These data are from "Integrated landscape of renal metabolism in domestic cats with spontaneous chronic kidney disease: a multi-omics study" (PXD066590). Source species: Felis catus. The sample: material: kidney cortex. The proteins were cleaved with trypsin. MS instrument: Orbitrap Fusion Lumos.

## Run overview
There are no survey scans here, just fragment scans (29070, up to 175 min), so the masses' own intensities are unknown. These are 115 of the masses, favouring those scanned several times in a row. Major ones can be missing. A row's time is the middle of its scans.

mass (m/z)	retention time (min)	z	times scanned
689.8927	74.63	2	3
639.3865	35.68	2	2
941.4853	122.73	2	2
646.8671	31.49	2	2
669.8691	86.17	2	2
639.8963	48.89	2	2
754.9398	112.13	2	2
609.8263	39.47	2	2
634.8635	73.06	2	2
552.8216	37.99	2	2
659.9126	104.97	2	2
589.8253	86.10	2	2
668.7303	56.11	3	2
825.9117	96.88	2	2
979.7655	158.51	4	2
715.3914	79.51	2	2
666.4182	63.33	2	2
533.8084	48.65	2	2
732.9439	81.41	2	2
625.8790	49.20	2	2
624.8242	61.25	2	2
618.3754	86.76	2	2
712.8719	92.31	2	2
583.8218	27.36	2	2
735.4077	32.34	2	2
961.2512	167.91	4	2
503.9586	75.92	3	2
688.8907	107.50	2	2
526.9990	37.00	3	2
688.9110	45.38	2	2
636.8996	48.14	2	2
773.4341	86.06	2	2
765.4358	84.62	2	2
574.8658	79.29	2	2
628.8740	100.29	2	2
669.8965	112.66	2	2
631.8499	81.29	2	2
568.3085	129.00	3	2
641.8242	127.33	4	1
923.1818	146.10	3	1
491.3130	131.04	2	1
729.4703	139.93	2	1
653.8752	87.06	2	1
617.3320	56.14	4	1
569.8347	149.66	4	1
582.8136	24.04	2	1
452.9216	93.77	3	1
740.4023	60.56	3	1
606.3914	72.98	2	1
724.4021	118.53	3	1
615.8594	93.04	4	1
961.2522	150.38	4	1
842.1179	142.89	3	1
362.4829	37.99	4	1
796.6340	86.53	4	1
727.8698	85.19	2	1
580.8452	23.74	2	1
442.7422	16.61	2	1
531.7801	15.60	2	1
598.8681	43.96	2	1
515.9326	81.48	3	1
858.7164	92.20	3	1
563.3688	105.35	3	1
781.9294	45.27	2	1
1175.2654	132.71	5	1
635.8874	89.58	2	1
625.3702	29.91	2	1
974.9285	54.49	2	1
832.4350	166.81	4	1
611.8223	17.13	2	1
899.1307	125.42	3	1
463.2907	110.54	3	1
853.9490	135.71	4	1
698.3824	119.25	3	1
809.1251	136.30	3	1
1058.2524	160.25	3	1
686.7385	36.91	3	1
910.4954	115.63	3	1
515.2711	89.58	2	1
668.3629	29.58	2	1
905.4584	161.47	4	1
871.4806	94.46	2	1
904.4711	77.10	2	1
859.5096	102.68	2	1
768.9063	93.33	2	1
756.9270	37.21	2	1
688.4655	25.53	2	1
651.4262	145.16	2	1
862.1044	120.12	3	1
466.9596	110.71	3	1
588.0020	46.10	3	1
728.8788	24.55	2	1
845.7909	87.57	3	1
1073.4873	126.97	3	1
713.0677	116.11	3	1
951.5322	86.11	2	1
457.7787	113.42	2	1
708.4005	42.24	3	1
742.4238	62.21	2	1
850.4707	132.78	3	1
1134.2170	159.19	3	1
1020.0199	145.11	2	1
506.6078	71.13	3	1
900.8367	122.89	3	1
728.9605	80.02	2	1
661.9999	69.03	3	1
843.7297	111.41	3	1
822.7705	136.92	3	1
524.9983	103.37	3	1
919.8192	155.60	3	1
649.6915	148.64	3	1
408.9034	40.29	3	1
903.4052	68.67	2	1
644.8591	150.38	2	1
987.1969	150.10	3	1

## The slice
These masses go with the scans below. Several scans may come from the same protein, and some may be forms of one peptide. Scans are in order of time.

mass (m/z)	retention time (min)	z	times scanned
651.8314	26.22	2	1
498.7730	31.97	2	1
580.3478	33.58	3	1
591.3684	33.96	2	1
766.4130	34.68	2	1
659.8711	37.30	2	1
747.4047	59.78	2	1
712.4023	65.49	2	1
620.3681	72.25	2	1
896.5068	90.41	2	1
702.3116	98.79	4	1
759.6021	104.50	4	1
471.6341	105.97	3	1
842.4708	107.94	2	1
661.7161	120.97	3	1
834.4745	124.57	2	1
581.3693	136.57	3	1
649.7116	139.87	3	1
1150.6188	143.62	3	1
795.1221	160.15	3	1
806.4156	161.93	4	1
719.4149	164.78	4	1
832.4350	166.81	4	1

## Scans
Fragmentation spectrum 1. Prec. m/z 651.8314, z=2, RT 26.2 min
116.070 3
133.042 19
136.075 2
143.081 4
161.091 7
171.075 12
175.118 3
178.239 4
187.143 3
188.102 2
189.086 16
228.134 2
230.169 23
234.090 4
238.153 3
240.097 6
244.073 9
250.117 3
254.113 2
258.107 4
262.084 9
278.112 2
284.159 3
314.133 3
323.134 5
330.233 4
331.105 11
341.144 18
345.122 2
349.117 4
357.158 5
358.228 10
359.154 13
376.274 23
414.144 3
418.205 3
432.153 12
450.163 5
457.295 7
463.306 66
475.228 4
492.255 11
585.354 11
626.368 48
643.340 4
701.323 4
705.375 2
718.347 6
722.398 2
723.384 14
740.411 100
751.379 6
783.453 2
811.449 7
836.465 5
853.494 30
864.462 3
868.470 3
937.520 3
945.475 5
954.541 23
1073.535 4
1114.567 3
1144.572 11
Identified fragments:
376.274	y1+ +K(tmt)
463.306	y2+ +S
626.368	y3+ +Y
740.411	y4+ +N
853.494	y5+ +I
954.541	y6+ +T
1114.567	y7+ +C(cam)
189.086	b2+ +ST
349.117	b3+ +C(cam)
450.163	b4+ +T
722.398	y4-H2O+
723.384	y4-NH3+
836.465	y5-NH3+
937.520	y6-NH3+
171.075	b2-H2O+
331.105	b3-H2O+
432.153	b4-H2O+
161.091	a2+
228.134	internal IN
234.090	internal TC(cam)-CO
244.073	internal TC(cam)-H2O
250.117	internal NY-CO
262.084	internal TC(cam)
278.112	internal NY
133.042	Imm-C(cam)
136.075	Imm-Y
230.169	cleaved tag
Candidate sequences:
1) STC(cam)TINYSK(tmt) (99%)
Source protein: aldehyde dehydrogenase (NAD(+)) (ALDH7A1, A0ABI7ZXA3)

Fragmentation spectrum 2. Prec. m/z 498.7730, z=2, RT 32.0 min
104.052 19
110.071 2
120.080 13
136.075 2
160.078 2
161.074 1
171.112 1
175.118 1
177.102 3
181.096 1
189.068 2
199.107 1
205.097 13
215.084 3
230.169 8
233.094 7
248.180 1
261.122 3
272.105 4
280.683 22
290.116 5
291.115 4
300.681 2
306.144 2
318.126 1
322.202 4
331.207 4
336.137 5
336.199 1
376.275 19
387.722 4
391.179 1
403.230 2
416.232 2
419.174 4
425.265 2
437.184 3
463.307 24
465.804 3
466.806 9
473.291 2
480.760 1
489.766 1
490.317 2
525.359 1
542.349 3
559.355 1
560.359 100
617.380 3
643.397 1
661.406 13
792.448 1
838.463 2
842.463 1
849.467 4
Identified fragments:
376.275	y1+ +K(tmt)
463.307	y2+ +S
560.359	y3+ +P
661.406	y4+ +T
331.207	y4++
792.448	y5+ +M
849.467	y6+ +G
205.097	b2+ +FG
336.137	b3+ +M
437.184	b4+ +T
542.349	y3-H2O+
643.397	y4-H2O+
322.202	y4-H2O++
387.722	y5-H2O++
416.232	y6-H2O++
318.126	b3-H2O+
419.174	b4-H2O+
177.102	a2+
489.766	precursor-H2O++
161.074	internal GM-CO
171.112	internal TP-CO
181.096	internal TP-H2O
189.068	internal GM
199.107	internal TP
215.084	internal MT-H2O
233.094	internal MT
272.105	internal GMT-H2O
290.116	internal GMT
104.052	Imm-M
120.080	Imm-F
230.169	cleaved tag
Candidate sequences:
1) FGMTPSK(tmt) (99%)
Source protein: Transitional endoplasmic reticulum ATPase (VCP, A0ABI7XMA1)

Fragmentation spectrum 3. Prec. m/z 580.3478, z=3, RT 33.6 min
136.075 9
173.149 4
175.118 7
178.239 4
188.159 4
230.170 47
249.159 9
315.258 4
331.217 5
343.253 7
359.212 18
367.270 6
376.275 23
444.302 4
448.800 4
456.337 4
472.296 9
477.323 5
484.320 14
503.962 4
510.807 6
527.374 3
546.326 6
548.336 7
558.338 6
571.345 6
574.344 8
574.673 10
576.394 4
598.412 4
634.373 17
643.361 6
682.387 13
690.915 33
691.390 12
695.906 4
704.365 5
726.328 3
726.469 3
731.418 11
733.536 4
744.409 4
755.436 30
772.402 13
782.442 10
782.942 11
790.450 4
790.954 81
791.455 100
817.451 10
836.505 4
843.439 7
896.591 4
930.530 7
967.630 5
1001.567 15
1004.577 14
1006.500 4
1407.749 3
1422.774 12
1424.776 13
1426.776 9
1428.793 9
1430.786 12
Identified fragments:
376.275	y1+ +K(tmt)
733.536	y2+ +K(tmt)
367.270	y2++
896.591	y3+ +Y
448.800	y3++
967.630	y4+ +A
484.320	y4++
634.373	y7++ +GNE
690.915	y8++ +L
359.212	b1+ +(tmt)-E
472.296	b2+ +L
643.361	b4+ +GN
772.402	b5+ +E
843.439	b6+ +A
1006.500	b7+ +Y
682.387	b8++ +K(tmt)
331.217	a1+
444.302	a2+
744.409	a5+
574.344	precursor-H2O+++
574.673	precursor-NH3+++
136.075	Imm-Y
230.170	cleaved tag
Candidate sequences:
1) (tmt)-ELGNEAYK(tmt)K(tmt) (99%)
Source protein: Stress-induced-phosphoprotein 1 (STIP1, A0ABI8AM07)

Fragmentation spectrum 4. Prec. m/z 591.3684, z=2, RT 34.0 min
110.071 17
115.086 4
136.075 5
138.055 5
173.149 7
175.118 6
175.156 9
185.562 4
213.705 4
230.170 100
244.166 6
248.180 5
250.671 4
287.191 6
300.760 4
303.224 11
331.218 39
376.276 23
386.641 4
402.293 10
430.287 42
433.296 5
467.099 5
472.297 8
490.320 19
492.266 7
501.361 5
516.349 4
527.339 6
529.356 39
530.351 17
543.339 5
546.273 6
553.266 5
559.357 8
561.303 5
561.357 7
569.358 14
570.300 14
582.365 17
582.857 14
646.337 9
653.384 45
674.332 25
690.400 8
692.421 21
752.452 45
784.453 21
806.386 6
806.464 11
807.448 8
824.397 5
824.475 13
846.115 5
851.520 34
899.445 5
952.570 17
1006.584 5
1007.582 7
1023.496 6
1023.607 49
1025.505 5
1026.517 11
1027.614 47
Identified fragments:
376.276	y1+ +K(tmt)
433.296	y2+ +G
490.320	y3+ +G
653.384	y4+ +Y
752.452	y5+ +V
851.520	y6+ +V
331.218	b1+ +(tmt)-T
430.287	b2+ +V
529.356	b3+ +V
692.421	b4+ +Y
806.464	b6+ +GG
303.224	a1+
402.293	a2+
501.361	a3+
582.365	precursor-H2O++
582.857	precursor-NH3++
136.075	Imm-Y
230.170	cleaved tag
Candidate sequences:
1) (tmt)-TVVYGGK(tmt) (99%)
Source protein: aldehyde dehydrogenase (NAD(+)) (ALDH7A1, A0ABI7ZXA3)

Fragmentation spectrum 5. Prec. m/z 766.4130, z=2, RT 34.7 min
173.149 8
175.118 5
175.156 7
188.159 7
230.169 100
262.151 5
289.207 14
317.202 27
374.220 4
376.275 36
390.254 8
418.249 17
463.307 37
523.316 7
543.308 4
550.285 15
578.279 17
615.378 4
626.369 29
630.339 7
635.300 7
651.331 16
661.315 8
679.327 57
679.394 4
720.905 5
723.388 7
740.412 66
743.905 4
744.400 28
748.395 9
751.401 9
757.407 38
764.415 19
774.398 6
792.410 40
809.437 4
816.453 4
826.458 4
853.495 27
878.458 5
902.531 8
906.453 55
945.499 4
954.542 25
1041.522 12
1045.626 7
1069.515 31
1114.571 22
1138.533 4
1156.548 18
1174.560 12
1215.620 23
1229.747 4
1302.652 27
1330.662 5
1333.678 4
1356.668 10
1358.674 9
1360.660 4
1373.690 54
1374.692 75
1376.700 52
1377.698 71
Compared with scan 1, this peptide measures about 229.16 Da heavier. The peaks in common include scan 1's y1+, y2+, y3+, y4+, y5+, y6+ and y7+. Moved by the same mass: that scan's b2+ to 418.249, b3+ to 578.279, b4+ to 679.327.
Identified fragments:
376.275	y1+ +K(tmt)
463.307	y2+ +S
626.369	y3+ +Y
740.412	y4+ +N
853.495	y5+ +I
954.542	y6+ +T
1114.571	y7+ +C(cam)
1215.620	y8+ +T
317.202	b1+ +(tmt)-S
418.249	b2+ +T
578.279	b3+ +C(cam)
679.327	b4+ +T
792.410	b5+ +I
906.453	b6+ +N
1069.515	b7+ +Y
1156.548	b8+ +S
723.388	y4-NH3+
661.315	b4-H2O+
774.398	b5-H2O+
1138.533	b8-H2O+
289.207	a1+
390.254	a2+
550.285	a3+
651.331	a4+
764.415	a5+
878.458	a6+
1041.522	a7+
757.407	precursor-H2O++
230.169	cleaved tag
Candidate sequences:
1) (tmt)-STC(cam)TINYSK(tmt) (99%)
Source protein: aldehyde dehydrogenase (NAD(+)) (ALDH7A1, A0ABI7ZXA3)
Likely also present: (tmt)-K(tmt)ELSEIAQR [z=2] - y1+ 175.118, y7+ 816.453, y8+ 945.499, b5+ 1045.626, b7+ 1229.747

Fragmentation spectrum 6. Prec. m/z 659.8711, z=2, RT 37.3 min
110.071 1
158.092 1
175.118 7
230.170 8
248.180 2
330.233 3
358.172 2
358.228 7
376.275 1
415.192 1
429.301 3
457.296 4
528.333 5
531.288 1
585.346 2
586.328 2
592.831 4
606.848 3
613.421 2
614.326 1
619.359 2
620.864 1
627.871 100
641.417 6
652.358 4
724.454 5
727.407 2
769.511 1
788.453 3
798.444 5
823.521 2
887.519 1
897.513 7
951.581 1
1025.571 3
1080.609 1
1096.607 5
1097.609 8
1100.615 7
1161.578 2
Identified fragments:
175.118	y1+ +R
531.288	y4+ +VQE
358.228	b1+ +(tmt)-Q
457.296	b2+ +V
528.333	b3+ +A
641.417	b4+ +L
788.453	b5+ +M(ox)
887.519	b6+ +V
158.092	y1-NH3+
415.192	y3-NH3+
614.326	y5-CH4SO+
727.407	y6-CH4SO+
798.444	y7-CH4SO+
897.513	y8-CH4SO+
724.454	b5-CH4SO+
823.521	b6-CH4SO+
951.581	b7-CH4SO+
330.233	a1+
429.301	a2+
613.421	a4+
627.871	precursor-CH4SO++
230.170	cleaved tag
Candidate sequences:
1) (tmt)-QVALM(ox)VQER (99%)
Source protein: aldehyde dehydrogenase (NAD(+)) (ALDH7A1, A0ABI7ZXA3)

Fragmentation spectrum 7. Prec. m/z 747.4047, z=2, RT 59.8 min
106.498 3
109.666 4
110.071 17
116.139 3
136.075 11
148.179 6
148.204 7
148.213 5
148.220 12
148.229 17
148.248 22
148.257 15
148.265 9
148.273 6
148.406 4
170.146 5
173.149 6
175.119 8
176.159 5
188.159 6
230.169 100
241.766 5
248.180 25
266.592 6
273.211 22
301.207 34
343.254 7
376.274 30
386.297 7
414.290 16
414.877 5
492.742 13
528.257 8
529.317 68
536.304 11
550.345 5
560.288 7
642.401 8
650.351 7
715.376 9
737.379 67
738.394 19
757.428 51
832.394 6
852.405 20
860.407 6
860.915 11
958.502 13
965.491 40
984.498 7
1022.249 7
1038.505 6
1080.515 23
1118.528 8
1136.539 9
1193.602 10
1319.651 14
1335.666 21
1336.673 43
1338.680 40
Identified fragments:
376.274	y1+ +K(tmt)
536.304	y2+ +C(cam)
650.351	y3+ +N
737.379	y4+ +S
852.405	y5+ +D
965.491	y6+ +L
1080.515	y7+ +D
1193.602	y8+ +L
301.207	b1+ +(tmt)-A
414.290	b2+ +L
529.317	b3+ +D
642.401	b4+ +L
757.428	b5+ +D
958.502	b7+ +SN
1118.528	b8+ +C(cam)
273.211	a1+
386.297	a2+
738.394	precursor-H2O++
230.169	cleaved tag
Candidate sequences:
1) (tmt)-ALDLDSNC(cam)K(tmt) (99%)
Source protein: Stress-induced-phosphoprotein 1 (STIP1, A0ABI8AM07)

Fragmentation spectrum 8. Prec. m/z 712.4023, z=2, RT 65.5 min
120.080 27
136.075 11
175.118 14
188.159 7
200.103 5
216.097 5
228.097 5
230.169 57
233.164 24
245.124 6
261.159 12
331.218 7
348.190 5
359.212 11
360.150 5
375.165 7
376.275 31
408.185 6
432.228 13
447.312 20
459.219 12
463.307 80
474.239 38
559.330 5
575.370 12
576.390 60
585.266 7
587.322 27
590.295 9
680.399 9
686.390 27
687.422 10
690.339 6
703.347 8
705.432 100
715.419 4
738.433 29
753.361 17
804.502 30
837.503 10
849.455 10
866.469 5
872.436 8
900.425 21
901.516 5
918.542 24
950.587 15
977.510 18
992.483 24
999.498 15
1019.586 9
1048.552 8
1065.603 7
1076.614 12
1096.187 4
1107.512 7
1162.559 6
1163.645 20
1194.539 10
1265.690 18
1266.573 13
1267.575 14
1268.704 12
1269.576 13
Identified fragments:
376.275	y1+ +K(tmt)
463.307	y2+ +S
576.390	y3+ +I
705.432	y4+ +E
804.502	y5+ +V
918.542	y6+ +N
1019.586	y7+ +T
1076.614	y8+ +G
1163.645	y9+ +S
261.159	b2+ +IF
348.190	b3+ +S
687.422	y4-H2O+
901.516	y6-NH3+
233.164	a2+
216.097	internal TN
360.150	internal SGTN
120.080	Imm-F
230.169	cleaved tag
Candidate sequences:
1) IFSGTNVEISK(tmt) (99%)
Source protein: Platelet endothelial cell adhesion molecule (PECAM1, A0ABI7ZV61)

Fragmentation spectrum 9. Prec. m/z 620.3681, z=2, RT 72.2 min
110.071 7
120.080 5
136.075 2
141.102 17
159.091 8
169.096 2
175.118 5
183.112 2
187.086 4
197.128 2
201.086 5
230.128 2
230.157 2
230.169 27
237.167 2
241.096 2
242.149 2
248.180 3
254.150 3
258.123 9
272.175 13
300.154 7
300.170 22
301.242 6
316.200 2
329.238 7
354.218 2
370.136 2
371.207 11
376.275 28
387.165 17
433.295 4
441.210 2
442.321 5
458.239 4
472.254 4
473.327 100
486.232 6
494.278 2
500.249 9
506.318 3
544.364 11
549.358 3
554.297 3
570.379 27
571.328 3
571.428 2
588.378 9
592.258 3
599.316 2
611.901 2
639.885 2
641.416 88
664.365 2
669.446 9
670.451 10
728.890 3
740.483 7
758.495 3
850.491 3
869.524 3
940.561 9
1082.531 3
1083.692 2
Identified fragments:
376.275	y1+ +K(tmt)
473.327	y2+ +P
544.364	y3+ +A
641.416	y4+ +P
740.483	y5+ +V
869.524	y6+ +E
940.561	y7+ +A
300.170	b2+ +IW
371.207	b3+ +A
500.249	b4+ +E
599.316	b5+ +V
272.175	a2+
472.254	a4+
141.102	internal PA-CO
169.096	internal PA
197.128	internal VP
201.086	internal AE
230.128	internal WA-CO
258.123	internal WA
300.154	internal AEV
387.165	internal WAE
486.232	internal WAEV
159.091	Imm-W
230.169	cleaved tag
Candidate sequences:
1) IWAEVPAPK(tmt) (99%)
Source protein: aldehyde dehydrogenase (NAD(+)) (ALDH7A1, A0ABI7ZXA3)

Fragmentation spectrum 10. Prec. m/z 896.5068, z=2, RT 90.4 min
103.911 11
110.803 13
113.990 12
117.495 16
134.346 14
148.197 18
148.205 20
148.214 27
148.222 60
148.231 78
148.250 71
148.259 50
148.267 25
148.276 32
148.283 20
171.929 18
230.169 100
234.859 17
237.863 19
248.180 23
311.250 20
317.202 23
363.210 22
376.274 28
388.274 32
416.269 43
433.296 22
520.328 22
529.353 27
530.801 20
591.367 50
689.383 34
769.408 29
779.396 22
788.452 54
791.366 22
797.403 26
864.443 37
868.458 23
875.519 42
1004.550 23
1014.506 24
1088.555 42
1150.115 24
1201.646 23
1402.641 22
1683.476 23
Identified fragments:
376.274	y1+ +K(tmt)
433.296	y2+ +G
520.328	y3+ +S
591.367	y4+ +A
875.519	y7+ +GNI
1004.550	y8+ +E
317.202	b1+ +(tmt)-S
416.269	b2+ +V
529.353	b3+ +I
689.383	b4+ +C(cam)
788.452	b5+ +V
1088.555	b8+ +EGN
1201.646	b9+ +I
388.274	a2+
230.169	cleaved tag
Candidate sequences:
1) (tmt)-SVIC(cam)VEGNIASGK(tmt) (99%)
Source protein: Deoxynucleoside kinase domain-containing protein (TK2, A0ABI7W428)

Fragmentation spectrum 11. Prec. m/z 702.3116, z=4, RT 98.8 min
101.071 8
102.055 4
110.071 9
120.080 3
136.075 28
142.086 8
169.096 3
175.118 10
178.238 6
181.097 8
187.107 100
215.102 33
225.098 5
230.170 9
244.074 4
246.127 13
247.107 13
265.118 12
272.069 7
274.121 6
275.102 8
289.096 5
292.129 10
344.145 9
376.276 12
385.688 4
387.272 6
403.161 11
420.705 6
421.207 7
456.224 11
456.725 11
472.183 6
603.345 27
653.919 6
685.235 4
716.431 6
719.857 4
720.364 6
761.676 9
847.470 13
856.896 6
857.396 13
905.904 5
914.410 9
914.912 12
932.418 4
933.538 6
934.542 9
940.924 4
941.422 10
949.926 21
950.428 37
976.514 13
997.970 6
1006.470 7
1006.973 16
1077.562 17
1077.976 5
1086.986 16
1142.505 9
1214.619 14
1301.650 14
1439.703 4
Identified fragments:
175.118	y1+ +R
387.272	y3+ +VL
603.345	y5+ +SE
716.431	y6+ +I
847.470	y7+ +M
976.514	y8+ +E
1077.562	y9+ +T
1214.619	y10+ +H
1301.650	y11+ +S
719.857	y12++ +H
856.896	y14++ +NC(cam)
914.410	y15++ +D
949.926	y16++ +A
1006.470	y17++ +I
215.102	b2+ +DV
344.145	b3+ +E
653.919	b16+++
940.924	y16-H2O++
941.422	y16-NH3++
1077.976	y18-NH3++
187.107	a2+
225.098	internal HS
246.127	internal C(cam)I-CO
274.121	internal C(cam)I
289.096	internal QC(cam)
292.129	internal YQ
101.071	Imm-Q
102.055	Imm-E
110.071	Imm-H
136.075	Imm-Y
720.364	y12++ M+1
914.912	y15++ M+1
950.428	y16++ M+1
1006.973	y17++ M+1
Candidate sequences:
1) DVEYQC(cam)IADNC(cam)HSHTEMISEVLR (99%)
Source protein: Platelet endothelial cell adhesion molecule (PECAM1, A0ABI7ZV61)

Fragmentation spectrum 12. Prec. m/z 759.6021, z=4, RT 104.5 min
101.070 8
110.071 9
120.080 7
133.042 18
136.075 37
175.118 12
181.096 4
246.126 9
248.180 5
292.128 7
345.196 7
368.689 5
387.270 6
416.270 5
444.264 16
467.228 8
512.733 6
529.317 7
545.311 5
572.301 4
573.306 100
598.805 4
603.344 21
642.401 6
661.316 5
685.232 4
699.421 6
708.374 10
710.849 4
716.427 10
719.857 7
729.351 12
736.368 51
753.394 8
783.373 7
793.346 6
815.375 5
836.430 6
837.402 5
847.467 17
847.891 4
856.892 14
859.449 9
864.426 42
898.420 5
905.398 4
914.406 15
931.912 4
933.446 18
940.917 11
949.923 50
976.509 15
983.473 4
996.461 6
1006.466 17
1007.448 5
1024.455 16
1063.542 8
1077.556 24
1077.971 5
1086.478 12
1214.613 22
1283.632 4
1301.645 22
Against scan 11, this peptide measures about 229.16 Da heavier. Recurring here: scan 11's y9+, y10+, y11+, y12++, y14++, y15++, y16++ and y17++. Moved by the same mass: that scan's b2+ to 444.264, b3+ to 573.306.
Identified fragments:
175.118	y1+ +R
387.270	y3+ +VL
603.344	y5+ +SE
716.427	y6+ +I
847.467	y7+ +M
976.509	y8+ +E
1077.556	y9+ +T
1214.613	y10+ +H
1301.645	y11+ +S
719.857	y12++ +H
856.892	y14++ +NC(cam)
914.406	y15++ +D
949.923	y16++ +A
1006.466	y17++ +I
1086.478	y18++ +C(cam)
345.196	b1+ +(tmt)-D
444.264	b2+ +V
573.306	b3+ +E
736.368	b4+ +Y
864.426	b5+ +Q
1024.455	b6+ +C(cam)
598.805	y10-H2O++
1283.632	y11-H2O+
710.849	y12-H2O++
847.891	y14-H2O++
905.398	y15-H2O++
940.917	y16-H2O++
1077.971	y18-NH3++
416.270	a2+
545.311	a3+
708.374	a4+
836.430	a5+
996.461	a6+
292.128	internal YQ
101.070	Imm-Q
110.071	Imm-H
133.042	Imm-C(cam)
136.075	Imm-Y
Candidate sequences:
1) (tmt)-DVEYQC(cam)IADNC(cam)HSHTEMISEVLR (99%)
Source protein: Platelet endothelial cell adhesion molecule (PECAM1, A0ABI7ZV61)

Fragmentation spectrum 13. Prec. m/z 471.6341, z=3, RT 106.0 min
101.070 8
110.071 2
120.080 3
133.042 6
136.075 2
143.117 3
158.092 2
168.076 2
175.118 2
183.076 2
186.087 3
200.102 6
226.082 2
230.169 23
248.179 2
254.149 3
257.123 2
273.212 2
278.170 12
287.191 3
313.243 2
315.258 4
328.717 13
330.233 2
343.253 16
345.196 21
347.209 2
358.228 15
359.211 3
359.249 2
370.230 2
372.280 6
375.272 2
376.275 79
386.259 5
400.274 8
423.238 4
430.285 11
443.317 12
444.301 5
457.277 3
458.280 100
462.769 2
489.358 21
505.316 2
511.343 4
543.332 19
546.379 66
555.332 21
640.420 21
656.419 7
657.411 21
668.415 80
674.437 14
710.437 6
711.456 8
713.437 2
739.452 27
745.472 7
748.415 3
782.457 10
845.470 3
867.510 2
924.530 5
Identified fragments:
376.275	y1+ +K(tmt)
489.358	y2+ +I
546.379	y3+ +G
674.437	y4+ +Q
745.472	y5+ +A
345.196	b1+ +(tmt)-D
458.280	b2+ +L
555.332	b3+ +P
668.415	b4+ +L
739.452	b5+ +A
867.510	b6+ +Q
924.530	b7+ +G
359.249	y1-NH3+
657.411	y4-NH3+
430.285	a2+
640.420	a4+
711.456	a5+
158.092	internal QG-CO
186.087	internal QG
200.102	internal AQ
257.123	internal AQG
101.070	Imm-Q
230.169	cleaved tag
Candidate sequences:
1) (tmt)-DLPLAQGIK(tmt) (99%)
Source protein: aldehyde dehydrogenase (NAD(+)) (ALDH7A1, A0ABI7ZXA3)

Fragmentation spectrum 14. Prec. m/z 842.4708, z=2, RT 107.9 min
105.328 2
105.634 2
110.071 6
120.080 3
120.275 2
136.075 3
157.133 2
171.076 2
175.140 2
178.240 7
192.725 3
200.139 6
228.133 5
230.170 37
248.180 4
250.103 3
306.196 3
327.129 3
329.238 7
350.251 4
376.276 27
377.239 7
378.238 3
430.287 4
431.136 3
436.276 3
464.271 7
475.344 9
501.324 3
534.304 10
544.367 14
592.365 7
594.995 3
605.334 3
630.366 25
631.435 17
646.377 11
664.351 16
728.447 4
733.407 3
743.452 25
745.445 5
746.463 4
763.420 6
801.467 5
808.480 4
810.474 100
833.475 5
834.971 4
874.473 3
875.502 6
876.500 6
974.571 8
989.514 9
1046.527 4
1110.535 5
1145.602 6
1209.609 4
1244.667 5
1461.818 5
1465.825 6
Identified fragments:
376.276	y1+ +K(tmt)
475.344	y2+ +V
631.435	y4+ +GV
746.463	y5+ +D
875.502	y6+ +E
974.571	y7+ +V
377.239	b1+ +(tmt)-F
464.271	b2+ +S
1110.535	b8+
1209.609	b9+ +V
728.447	y5-H2O+
646.377	b4-CH4SO+
745.445	b5-CH4SO+
989.514	b7-CH4SO+
1145.602	b9-CH4SO+
1244.667	b10-CH4SO+
436.276	a2+
810.474	precursor-CH4SO++
833.475	precursor-H2O++
120.080	Imm-F
230.170	cleaved tag
876.500	y6+ M+1
Candidate sequences:
1) (tmt)-FSM(ox)VVEDGVVK(tmt) (99%)
Source protein: Peroxiredoxin-5 (A0ABI7YRC6)

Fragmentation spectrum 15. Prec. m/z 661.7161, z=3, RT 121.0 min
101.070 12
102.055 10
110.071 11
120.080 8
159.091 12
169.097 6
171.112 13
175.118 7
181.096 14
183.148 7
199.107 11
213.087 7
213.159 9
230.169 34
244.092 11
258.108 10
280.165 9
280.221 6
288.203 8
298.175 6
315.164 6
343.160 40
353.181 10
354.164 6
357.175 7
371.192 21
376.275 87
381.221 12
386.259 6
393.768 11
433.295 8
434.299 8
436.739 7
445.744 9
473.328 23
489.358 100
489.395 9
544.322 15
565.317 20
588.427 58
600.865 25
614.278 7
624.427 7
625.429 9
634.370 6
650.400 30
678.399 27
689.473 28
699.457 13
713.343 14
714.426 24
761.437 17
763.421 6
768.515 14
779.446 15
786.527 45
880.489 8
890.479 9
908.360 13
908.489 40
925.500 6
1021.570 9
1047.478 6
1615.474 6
Identified fragments:
376.275	y1+ +K(tmt)
489.358	y2+ +I
588.427	y3+ +V
689.473	y4+ +T
786.527	y5+ +P
393.768	y5++
343.160	b3+ +VDQ
713.343	b6+ +IQE
925.500	b8+ +IV
768.515	y5-H2O+
315.164	a3+
171.112	internal PT-CO
181.096	internal PT-H2O
199.107	internal PT
213.159	internal IV
244.092	internal DQ
258.108	internal QE
280.165	internal PTV-H2O
298.175	internal PTV
353.181	internal IQE-H2O
357.175	internal DQI
371.192	internal IQE
101.070	Imm-Q
102.055	Imm-E
230.169	cleaved tag
Candidate sequences:
1) VDQIQEIVTGNPTVIK(tmt) (99%)
Source protein: IQ motif containing GTPase activating protein 1 (IQGAP1, A0ABI7Y4J9)

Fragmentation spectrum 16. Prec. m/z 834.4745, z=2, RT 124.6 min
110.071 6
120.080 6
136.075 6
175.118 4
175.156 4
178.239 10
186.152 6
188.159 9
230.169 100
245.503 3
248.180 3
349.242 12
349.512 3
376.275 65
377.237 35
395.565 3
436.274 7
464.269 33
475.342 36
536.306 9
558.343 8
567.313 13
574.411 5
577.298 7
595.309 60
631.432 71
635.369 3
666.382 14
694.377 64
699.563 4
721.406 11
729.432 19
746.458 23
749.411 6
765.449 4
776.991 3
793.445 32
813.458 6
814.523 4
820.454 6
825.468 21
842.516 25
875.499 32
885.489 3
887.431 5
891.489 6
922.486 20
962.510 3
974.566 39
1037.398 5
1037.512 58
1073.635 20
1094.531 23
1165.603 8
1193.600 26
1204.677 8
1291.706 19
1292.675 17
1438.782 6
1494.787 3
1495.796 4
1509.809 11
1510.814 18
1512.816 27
Against scan 14, this peptide measures about 15.99 Da lighter. Recurring here: that scan's b1+, b2+, y1+, y2+, y4+, y5+, y6+ and y7+. Shifted by that mass: that scan's b8+ to 1094.531, b9+ to 1193.600.
Identified fragments:
376.275	y1+ +K(tmt)
475.342	y2+ +V
574.411	y3+ +V
631.432	y4+ +G
746.458	y5+ +D
875.499	y6+ +E
974.566	y7+ +V
1073.635	y8+ +V
1204.677	y9+ +M
1291.706	y10+ +S
377.237	b1+ +(tmt)-F
464.269	b2+ +S
595.309	b3+ +M
694.377	b4+ +V
793.445	b5+ +V
922.486	b6+ +E
1037.512	b7+ +D
1094.531	b8+ +G
1193.600	b9+ +V
1292.675	b10+ +V
729.432	y5-NH3+
577.298	b3-H2O+
349.242	a1+
436.274	a2+
567.313	a3+
666.382	a4+
765.449	a5+
1165.603	a9+
825.468	precursor-H2O++
120.080	Imm-F
230.169	cleaved tag
Candidate sequences:
1) (tmt)-FSMVVEDGVVK(tmt) (99%)
Source protein: Peroxiredoxin-5 (A0ABI7YRC6)

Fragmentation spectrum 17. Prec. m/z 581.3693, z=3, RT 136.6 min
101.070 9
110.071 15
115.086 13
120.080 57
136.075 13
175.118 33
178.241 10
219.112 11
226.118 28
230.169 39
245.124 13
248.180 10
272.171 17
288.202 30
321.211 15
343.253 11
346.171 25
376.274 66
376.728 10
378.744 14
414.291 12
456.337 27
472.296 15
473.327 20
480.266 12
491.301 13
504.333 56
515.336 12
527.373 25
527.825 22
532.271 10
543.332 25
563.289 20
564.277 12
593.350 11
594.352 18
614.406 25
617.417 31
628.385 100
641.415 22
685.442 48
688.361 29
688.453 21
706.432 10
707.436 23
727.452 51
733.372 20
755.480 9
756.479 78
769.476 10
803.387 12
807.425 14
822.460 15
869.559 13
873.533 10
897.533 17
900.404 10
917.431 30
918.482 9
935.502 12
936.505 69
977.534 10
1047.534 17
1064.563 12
Identified fragments:
376.274	y1+ +K(tmt)
504.333	y2+ +Q
617.417	y3+ +I
688.453	y4+ +A
873.533	y6+ +NA
343.253	b1+ +(tmt)-L
515.336	b3+ +TA
614.406	b4+ +V
685.442	b5+ +A
756.479	b6+ +A
869.559	b7+ +I
101.070	Imm-Q
230.169	cleaved tag
Candidate sequences:
1) (tmt)-LTAVAAINAAIQK(tmt) (98%)
Source protein: IQ motif containing GTPase activating protein 1 (IQGAP1, A0ABI7Y4J9)

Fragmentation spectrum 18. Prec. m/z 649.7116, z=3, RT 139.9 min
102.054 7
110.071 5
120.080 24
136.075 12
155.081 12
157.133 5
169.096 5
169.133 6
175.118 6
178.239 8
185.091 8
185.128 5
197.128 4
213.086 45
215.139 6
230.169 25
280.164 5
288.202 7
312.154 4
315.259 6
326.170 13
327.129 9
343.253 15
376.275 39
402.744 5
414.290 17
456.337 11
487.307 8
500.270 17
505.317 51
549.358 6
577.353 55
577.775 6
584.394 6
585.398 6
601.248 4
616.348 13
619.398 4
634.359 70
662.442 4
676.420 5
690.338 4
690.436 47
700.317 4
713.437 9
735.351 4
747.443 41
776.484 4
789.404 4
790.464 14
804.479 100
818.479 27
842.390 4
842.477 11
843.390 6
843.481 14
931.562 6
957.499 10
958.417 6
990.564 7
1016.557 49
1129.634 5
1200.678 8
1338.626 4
Identified fragments:
376.275	y1+ +K(tmt)
505.317	y2+ +E
634.359	y3+ +E
747.443	y4+ +L
818.479	y5+ +A
931.562	y6+ +L
343.253	b1+ +(tmt)-L
414.290	b2+ +A
577.353	b3+ +Y
690.436	b4+ +I
804.479	b5+ +N
1016.557	b7+ +PD
1129.634	b8+ +L
1200.678	b9+ +A
487.307	y2-H2O+
616.348	y3-H2O+
315.259	a1+
549.358	a3+
662.442	a4+
776.484	a5+
157.133	internal LA-CO
185.091	internal PD-CO
185.128	internal LA
213.086	internal PD
326.170	internal PDL
327.129	internal NPD
102.054	Imm-E
136.075	Imm-Y
230.169	cleaved tag
Candidate sequences:
1) (tmt)-LAYINPDLALEEK(tmt) (99%)
Source protein: Stress-induced-phosphoprotein 1 (STIP1, A0ABI8AM07)

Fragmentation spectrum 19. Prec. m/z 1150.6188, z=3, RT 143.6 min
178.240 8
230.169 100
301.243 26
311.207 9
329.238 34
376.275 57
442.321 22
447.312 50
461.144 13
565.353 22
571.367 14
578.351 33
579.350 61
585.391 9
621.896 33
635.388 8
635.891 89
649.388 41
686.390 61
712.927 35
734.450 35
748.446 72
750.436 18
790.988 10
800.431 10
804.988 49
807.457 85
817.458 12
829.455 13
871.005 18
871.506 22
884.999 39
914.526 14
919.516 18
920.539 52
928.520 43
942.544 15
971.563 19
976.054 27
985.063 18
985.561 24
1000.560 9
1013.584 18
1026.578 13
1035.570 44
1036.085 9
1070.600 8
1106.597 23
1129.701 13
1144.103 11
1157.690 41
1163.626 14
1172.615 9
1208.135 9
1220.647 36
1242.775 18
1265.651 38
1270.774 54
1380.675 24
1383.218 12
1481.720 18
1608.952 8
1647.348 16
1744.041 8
Identified fragments:
376.275	y1+ +K(tmt)
447.312	y2+ +A
578.351	y3+ +M
649.388	y4+ +A
750.436	y5+ +T
807.457	y6+ +G
920.539	y7+ +I
1035.570	y8+ +D
1106.597	y9+ +A
1163.626	y10+ +G
1220.647	y11+ +G
1380.675	y12+ +C(cam)
1481.720	y13+ +T
329.238	b1+ +(tmt)-V
442.321	b2+ +L
571.367	b3+ +E
686.390	b4+ +D
800.431	b5+ +N
1157.690	b6+ +K(tmt)
579.350	b6++
1270.774	b7+ +L
635.891	b7++
712.927	b9++ +PG
748.446	b10++ +A
804.988	b11++ +I
884.999	b12++ +C(cam)
928.520	b13++ +S
985.063	b14++ +L
1144.103	b17++ +TC(cam)G
1172.615	b18++ +G
1208.135	b19++ +A
1265.651	b20++ +D
919.516	b13-H2O++
976.054	b14-H2O++
1026.578	b15-H2O++
301.243	a1+
1129.701	a6+
1242.775	a7+
585.391	internal NK(tmt)L
230.169	cleaved tag
985.561	b14++ M+1
Candidate sequences:
1) (tmt)-VLEDNK(tmt)LPGAIC(cam)SLTC(cam)GGADIGTAMAK(tmt) (99%)
Source protein: aldehyde dehydrogenase (NAD(+)) (ALDH7A1, A0ABI7ZXA3)

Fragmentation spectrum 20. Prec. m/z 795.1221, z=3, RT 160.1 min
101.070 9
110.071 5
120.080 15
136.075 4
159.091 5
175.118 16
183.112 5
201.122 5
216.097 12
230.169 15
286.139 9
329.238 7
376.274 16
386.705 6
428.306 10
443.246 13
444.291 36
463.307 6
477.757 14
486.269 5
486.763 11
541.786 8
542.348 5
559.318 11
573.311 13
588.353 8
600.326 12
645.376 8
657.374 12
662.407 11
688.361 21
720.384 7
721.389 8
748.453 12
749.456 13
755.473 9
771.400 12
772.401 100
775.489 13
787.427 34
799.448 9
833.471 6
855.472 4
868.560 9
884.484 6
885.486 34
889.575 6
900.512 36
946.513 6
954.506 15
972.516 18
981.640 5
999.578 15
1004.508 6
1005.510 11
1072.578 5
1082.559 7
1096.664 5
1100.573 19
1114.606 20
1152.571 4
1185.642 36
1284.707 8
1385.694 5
Identified fragments:
175.118	y1+ +R
755.473	y7+
868.560	y8+ +L
981.640	y9+ +L
1096.664	y10+ +D
588.353	b4+
645.376	b5+ +G
799.448	b7+ +PG
946.513	b8+ +F
1385.694	b13-NH3+
101.070	Imm-Q
120.080	Imm-F
230.169	cleaved tag
Candidate sequences:
1) (tmt)-ASSIGPGFQAAADLLSPVALLR (90%)
Source protein: Major facilitator superfamily (MFS) profile domain-containing protein (A0ABI7ZSW6)

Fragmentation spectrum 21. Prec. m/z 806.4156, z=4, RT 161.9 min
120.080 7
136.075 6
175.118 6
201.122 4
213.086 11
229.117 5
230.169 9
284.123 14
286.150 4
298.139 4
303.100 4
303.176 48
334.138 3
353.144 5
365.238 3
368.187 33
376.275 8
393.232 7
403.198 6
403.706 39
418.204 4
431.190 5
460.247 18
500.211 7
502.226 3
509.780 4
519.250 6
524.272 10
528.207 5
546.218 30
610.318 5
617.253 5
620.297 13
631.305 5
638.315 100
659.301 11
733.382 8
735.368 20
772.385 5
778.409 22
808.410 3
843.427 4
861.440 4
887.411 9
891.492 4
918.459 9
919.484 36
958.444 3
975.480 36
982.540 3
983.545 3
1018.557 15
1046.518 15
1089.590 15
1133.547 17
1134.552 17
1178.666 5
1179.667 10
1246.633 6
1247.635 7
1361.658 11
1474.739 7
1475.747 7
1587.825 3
Identified fragments:
175.118	y1+ +R
303.176	y2+ +Q
418.204	y3+ +D
519.250	y4+ +T
620.297	y5+ +T
733.382	y6+ +L
861.440	y7+ +Q
918.459	y8+ +G
975.480	y9+ +G
1046.518	y10+ +A
1133.547	y11+ +S
1246.633	y12+ +L
1361.658	y13+ +D
1474.739	y14+ +I
1587.825	y15+ +I
393.232	b1+ +(tmt)-Y
524.272	b2+ +M
638.315	b3+ +N
735.368	b4+ +P
919.484	b6+ +AI
1018.557	b7+ +V
1089.590	b8+ +A
286.150	y2-NH3+
502.226	y4-NH3+
843.427	y7-H2O+
365.238	a1+
610.318	a3+
891.492	a6+
201.122	internal LS
213.086	internal PD
229.117	internal DI
284.123	internal APD
334.138	internal DAF
431.190	internal PDAF
546.218	internal PDAFD
659.301	internal PDAFDI
120.080	Imm-F
136.075	Imm-Y
230.169	cleaved tag
1134.552	y11+ M+1
1247.635	y12+ M+1
1475.747	y14+ M+1
Candidate sequences:
1) (tmt)-YMNPAIVAPDAFDIIDLSAGGQLTTDQR as its M+1 isotope (99%)
Source protein: IQ motif containing GTPase activating protein 1 (IQGAP1, A0ABI7Y4J9)

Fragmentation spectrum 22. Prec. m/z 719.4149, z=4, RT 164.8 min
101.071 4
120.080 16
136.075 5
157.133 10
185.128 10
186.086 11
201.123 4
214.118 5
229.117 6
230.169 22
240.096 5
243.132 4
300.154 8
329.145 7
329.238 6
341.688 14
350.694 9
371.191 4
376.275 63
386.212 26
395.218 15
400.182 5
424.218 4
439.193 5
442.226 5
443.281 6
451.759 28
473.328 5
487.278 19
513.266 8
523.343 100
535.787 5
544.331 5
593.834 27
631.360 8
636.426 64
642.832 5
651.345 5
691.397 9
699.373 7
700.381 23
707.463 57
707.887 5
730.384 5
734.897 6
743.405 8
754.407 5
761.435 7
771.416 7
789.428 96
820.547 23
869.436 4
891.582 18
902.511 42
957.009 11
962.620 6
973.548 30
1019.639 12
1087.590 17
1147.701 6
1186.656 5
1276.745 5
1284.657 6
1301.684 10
Identified fragments:
376.275	y1+ +K(tmt)
523.343	y2+ +F
636.426	y3+ +L
707.463	y4+ +A
820.547	y5+ +L
891.582	y6+ +A
962.620	y7+ +A
1019.639	y8+ +G
1147.701	y9+ +Q
1276.745	y10+ +E
329.238	b1+ +(tmt)-V
443.281	b2+ +N
544.331	b3+ +T
631.360	b4+ +S
789.428	b6+ +SA
902.511	b7+ +L
973.548	b8+ +A
1087.590	b9+ +N
1186.656	b10+ +V
1301.684	b11+ +D
700.381	b5-H2O+
771.416	b6-H2O+
1284.657	b11-NH3+
761.435	a6+
157.133	internal AL-CO
185.128	internal AL
186.086	internal AN
201.123	internal DL-CO
214.118	internal NV
229.117	internal DL
243.132	internal LE
300.154	internal DLA
329.145	internal NVD
371.191	internal LEQ
400.182	internal ANVD
442.226	internal NVDL
101.071	Imm-Q
120.080	Imm-F
230.169	cleaved tag
Candidate sequences:
1) (tmt)-VNTSSALANVDLALEQGAALALFK(tmt) (99%)
Source protein: IQ motif containing GTPase activating protein 1 (IQGAP1, A0ABI7Y4J9)

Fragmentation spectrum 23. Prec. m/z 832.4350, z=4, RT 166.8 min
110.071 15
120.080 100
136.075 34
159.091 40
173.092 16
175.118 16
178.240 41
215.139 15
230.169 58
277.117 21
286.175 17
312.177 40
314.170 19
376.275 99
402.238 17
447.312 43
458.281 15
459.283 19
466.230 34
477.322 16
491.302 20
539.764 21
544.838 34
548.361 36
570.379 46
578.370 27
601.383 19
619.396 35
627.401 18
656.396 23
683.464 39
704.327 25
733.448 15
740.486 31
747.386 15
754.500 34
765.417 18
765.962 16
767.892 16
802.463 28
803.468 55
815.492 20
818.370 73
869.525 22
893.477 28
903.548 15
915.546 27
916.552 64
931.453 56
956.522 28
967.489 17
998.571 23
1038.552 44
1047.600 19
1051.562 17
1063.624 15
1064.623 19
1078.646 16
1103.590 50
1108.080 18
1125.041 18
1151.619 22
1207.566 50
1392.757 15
Identified fragments:
376.275	y1+ +K(tmt)
447.312	y2+ +A
548.361	y3+ +T
619.396	y4+ +A
1078.646	y8+
704.327	b4+
818.370	b5+ +N
931.453	b6+ +L
1207.566	b8+ +FE
1125.041	b17++
601.383	y4-H2O+
286.175	internal ITA
110.071	Imm-H
120.080	Imm-F
136.075	Imm-Y
230.169	cleaved tag
Candidate sequences:
1) (tmt)-SEEENLFEIITADEVHYFLQAATAK(tmt) (90%)
Source protein: Pleckstrin (PLEK, A0ABI7Z0C4)

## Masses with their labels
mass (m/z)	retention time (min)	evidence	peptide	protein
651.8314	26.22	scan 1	STC(cam)TINYSK(tmt)	ALDH7A1
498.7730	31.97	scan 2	FGMTPSK(tmt)	VCP
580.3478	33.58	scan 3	(tmt)-ELGNEAYK(tmt)K(tmt)	STIP1
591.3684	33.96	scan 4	(tmt)-TVVYGGK(tmt)	ALDH7A1
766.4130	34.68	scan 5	(tmt)-STC(cam)TINYSK(tmt)	ALDH7A1
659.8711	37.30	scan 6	(tmt)-QVALM(ox)VQER	ALDH7A1
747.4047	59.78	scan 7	(tmt)-ALDLDSNC(cam)K(tmt)	STIP1
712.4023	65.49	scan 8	IFSGTNVEISK(tmt)	PECAM1
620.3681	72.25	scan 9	IWAEVPAPK(tmt)	ALDH7A1
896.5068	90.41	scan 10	(tmt)-SVIC(cam)VEGNIASGK(tmt)	TK2
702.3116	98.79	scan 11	DVEYQC(cam)IADNC(cam)HSHTEMISEVLR	PECAM1
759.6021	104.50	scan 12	(tmt)-DVEYQC(cam)IADNC(cam)HSHTEMISEVLR	PECAM1
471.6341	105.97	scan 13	(tmt)-DLPLAQGIK(tmt)	ALDH7A1
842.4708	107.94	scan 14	(tmt)-FSM(ox)VVEDGVVK(tmt)	Peroxiredoxin-5 (A0ABI7YRC6)
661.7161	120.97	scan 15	VDQIQEIVTGNPTVIK(tmt)	IQGAP1
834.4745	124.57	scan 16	(tmt)-FSMVVEDGVVK(tmt)	Peroxiredoxin-5 (A0ABI7YRC6)
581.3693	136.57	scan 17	(tmt)-LTAVAAINAAIQK(tmt)	IQGAP1
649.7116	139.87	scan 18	(tmt)-LAYINPDLALEEK(tmt)	STIP1
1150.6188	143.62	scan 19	(tmt)-VLEDNK(tmt)LPGAIC(cam)SLTC(cam)GGADIGTAMAK(tmt)	ALDH7A1
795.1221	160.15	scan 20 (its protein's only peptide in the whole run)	(tmt)-ASSIGPGFQAAADLLSPVALLR	Major facilitator superfamily (MFS) profile domain-containing protein (A0ABI7ZSW6) (rests on one peptide)
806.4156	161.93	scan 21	(tmt)-YMNPAIVAPDAFDIIDLSAGGQLTTDQR as its M+1 isotope	IQGAP1
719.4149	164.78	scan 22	(tmt)-VNTSSALANVDLALEQGAALALFK(tmt)	IQGAP1
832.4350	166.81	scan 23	(tmt)-SEEENLFEIITADEVHYFLQAATAK(tmt)	PLEK

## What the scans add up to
- Scans 1, 4, 5, 6, 9, 13 and 19: 6 peptides of aldehyde dehydrogenase (NAD(+)) (ALDH7A1, A0ABI7ZXA3). These scans cover residues 176-184, 312-338, 356-364, 469-475 and 595-612 of its 614 residues.
- Scans 3, 7 and 18: 3 peptides of Stress-induced-phosphoprotein 1 (STIP1, A0ABI8AM07). These scans cover residues 230-238, 352-364 and 454-462 of its 630 residues.
- Scans 8, 11 and 12: 2 peptides of Platelet endothelial cell adhesion molecule (PECAM1, A0ABI7ZV61). These scans cover residues 210-220 and 471-493 of its 764 residues.
- Scans 15, 17, 21 and 22: 4 peptides of IQ motif containing GTPase activating protein 1 (IQGAP1, A0ABI7Y4J9). These scans cover residues 303-326, 389-401, 1038-1053 and 1195-1222 of its 1657 residues.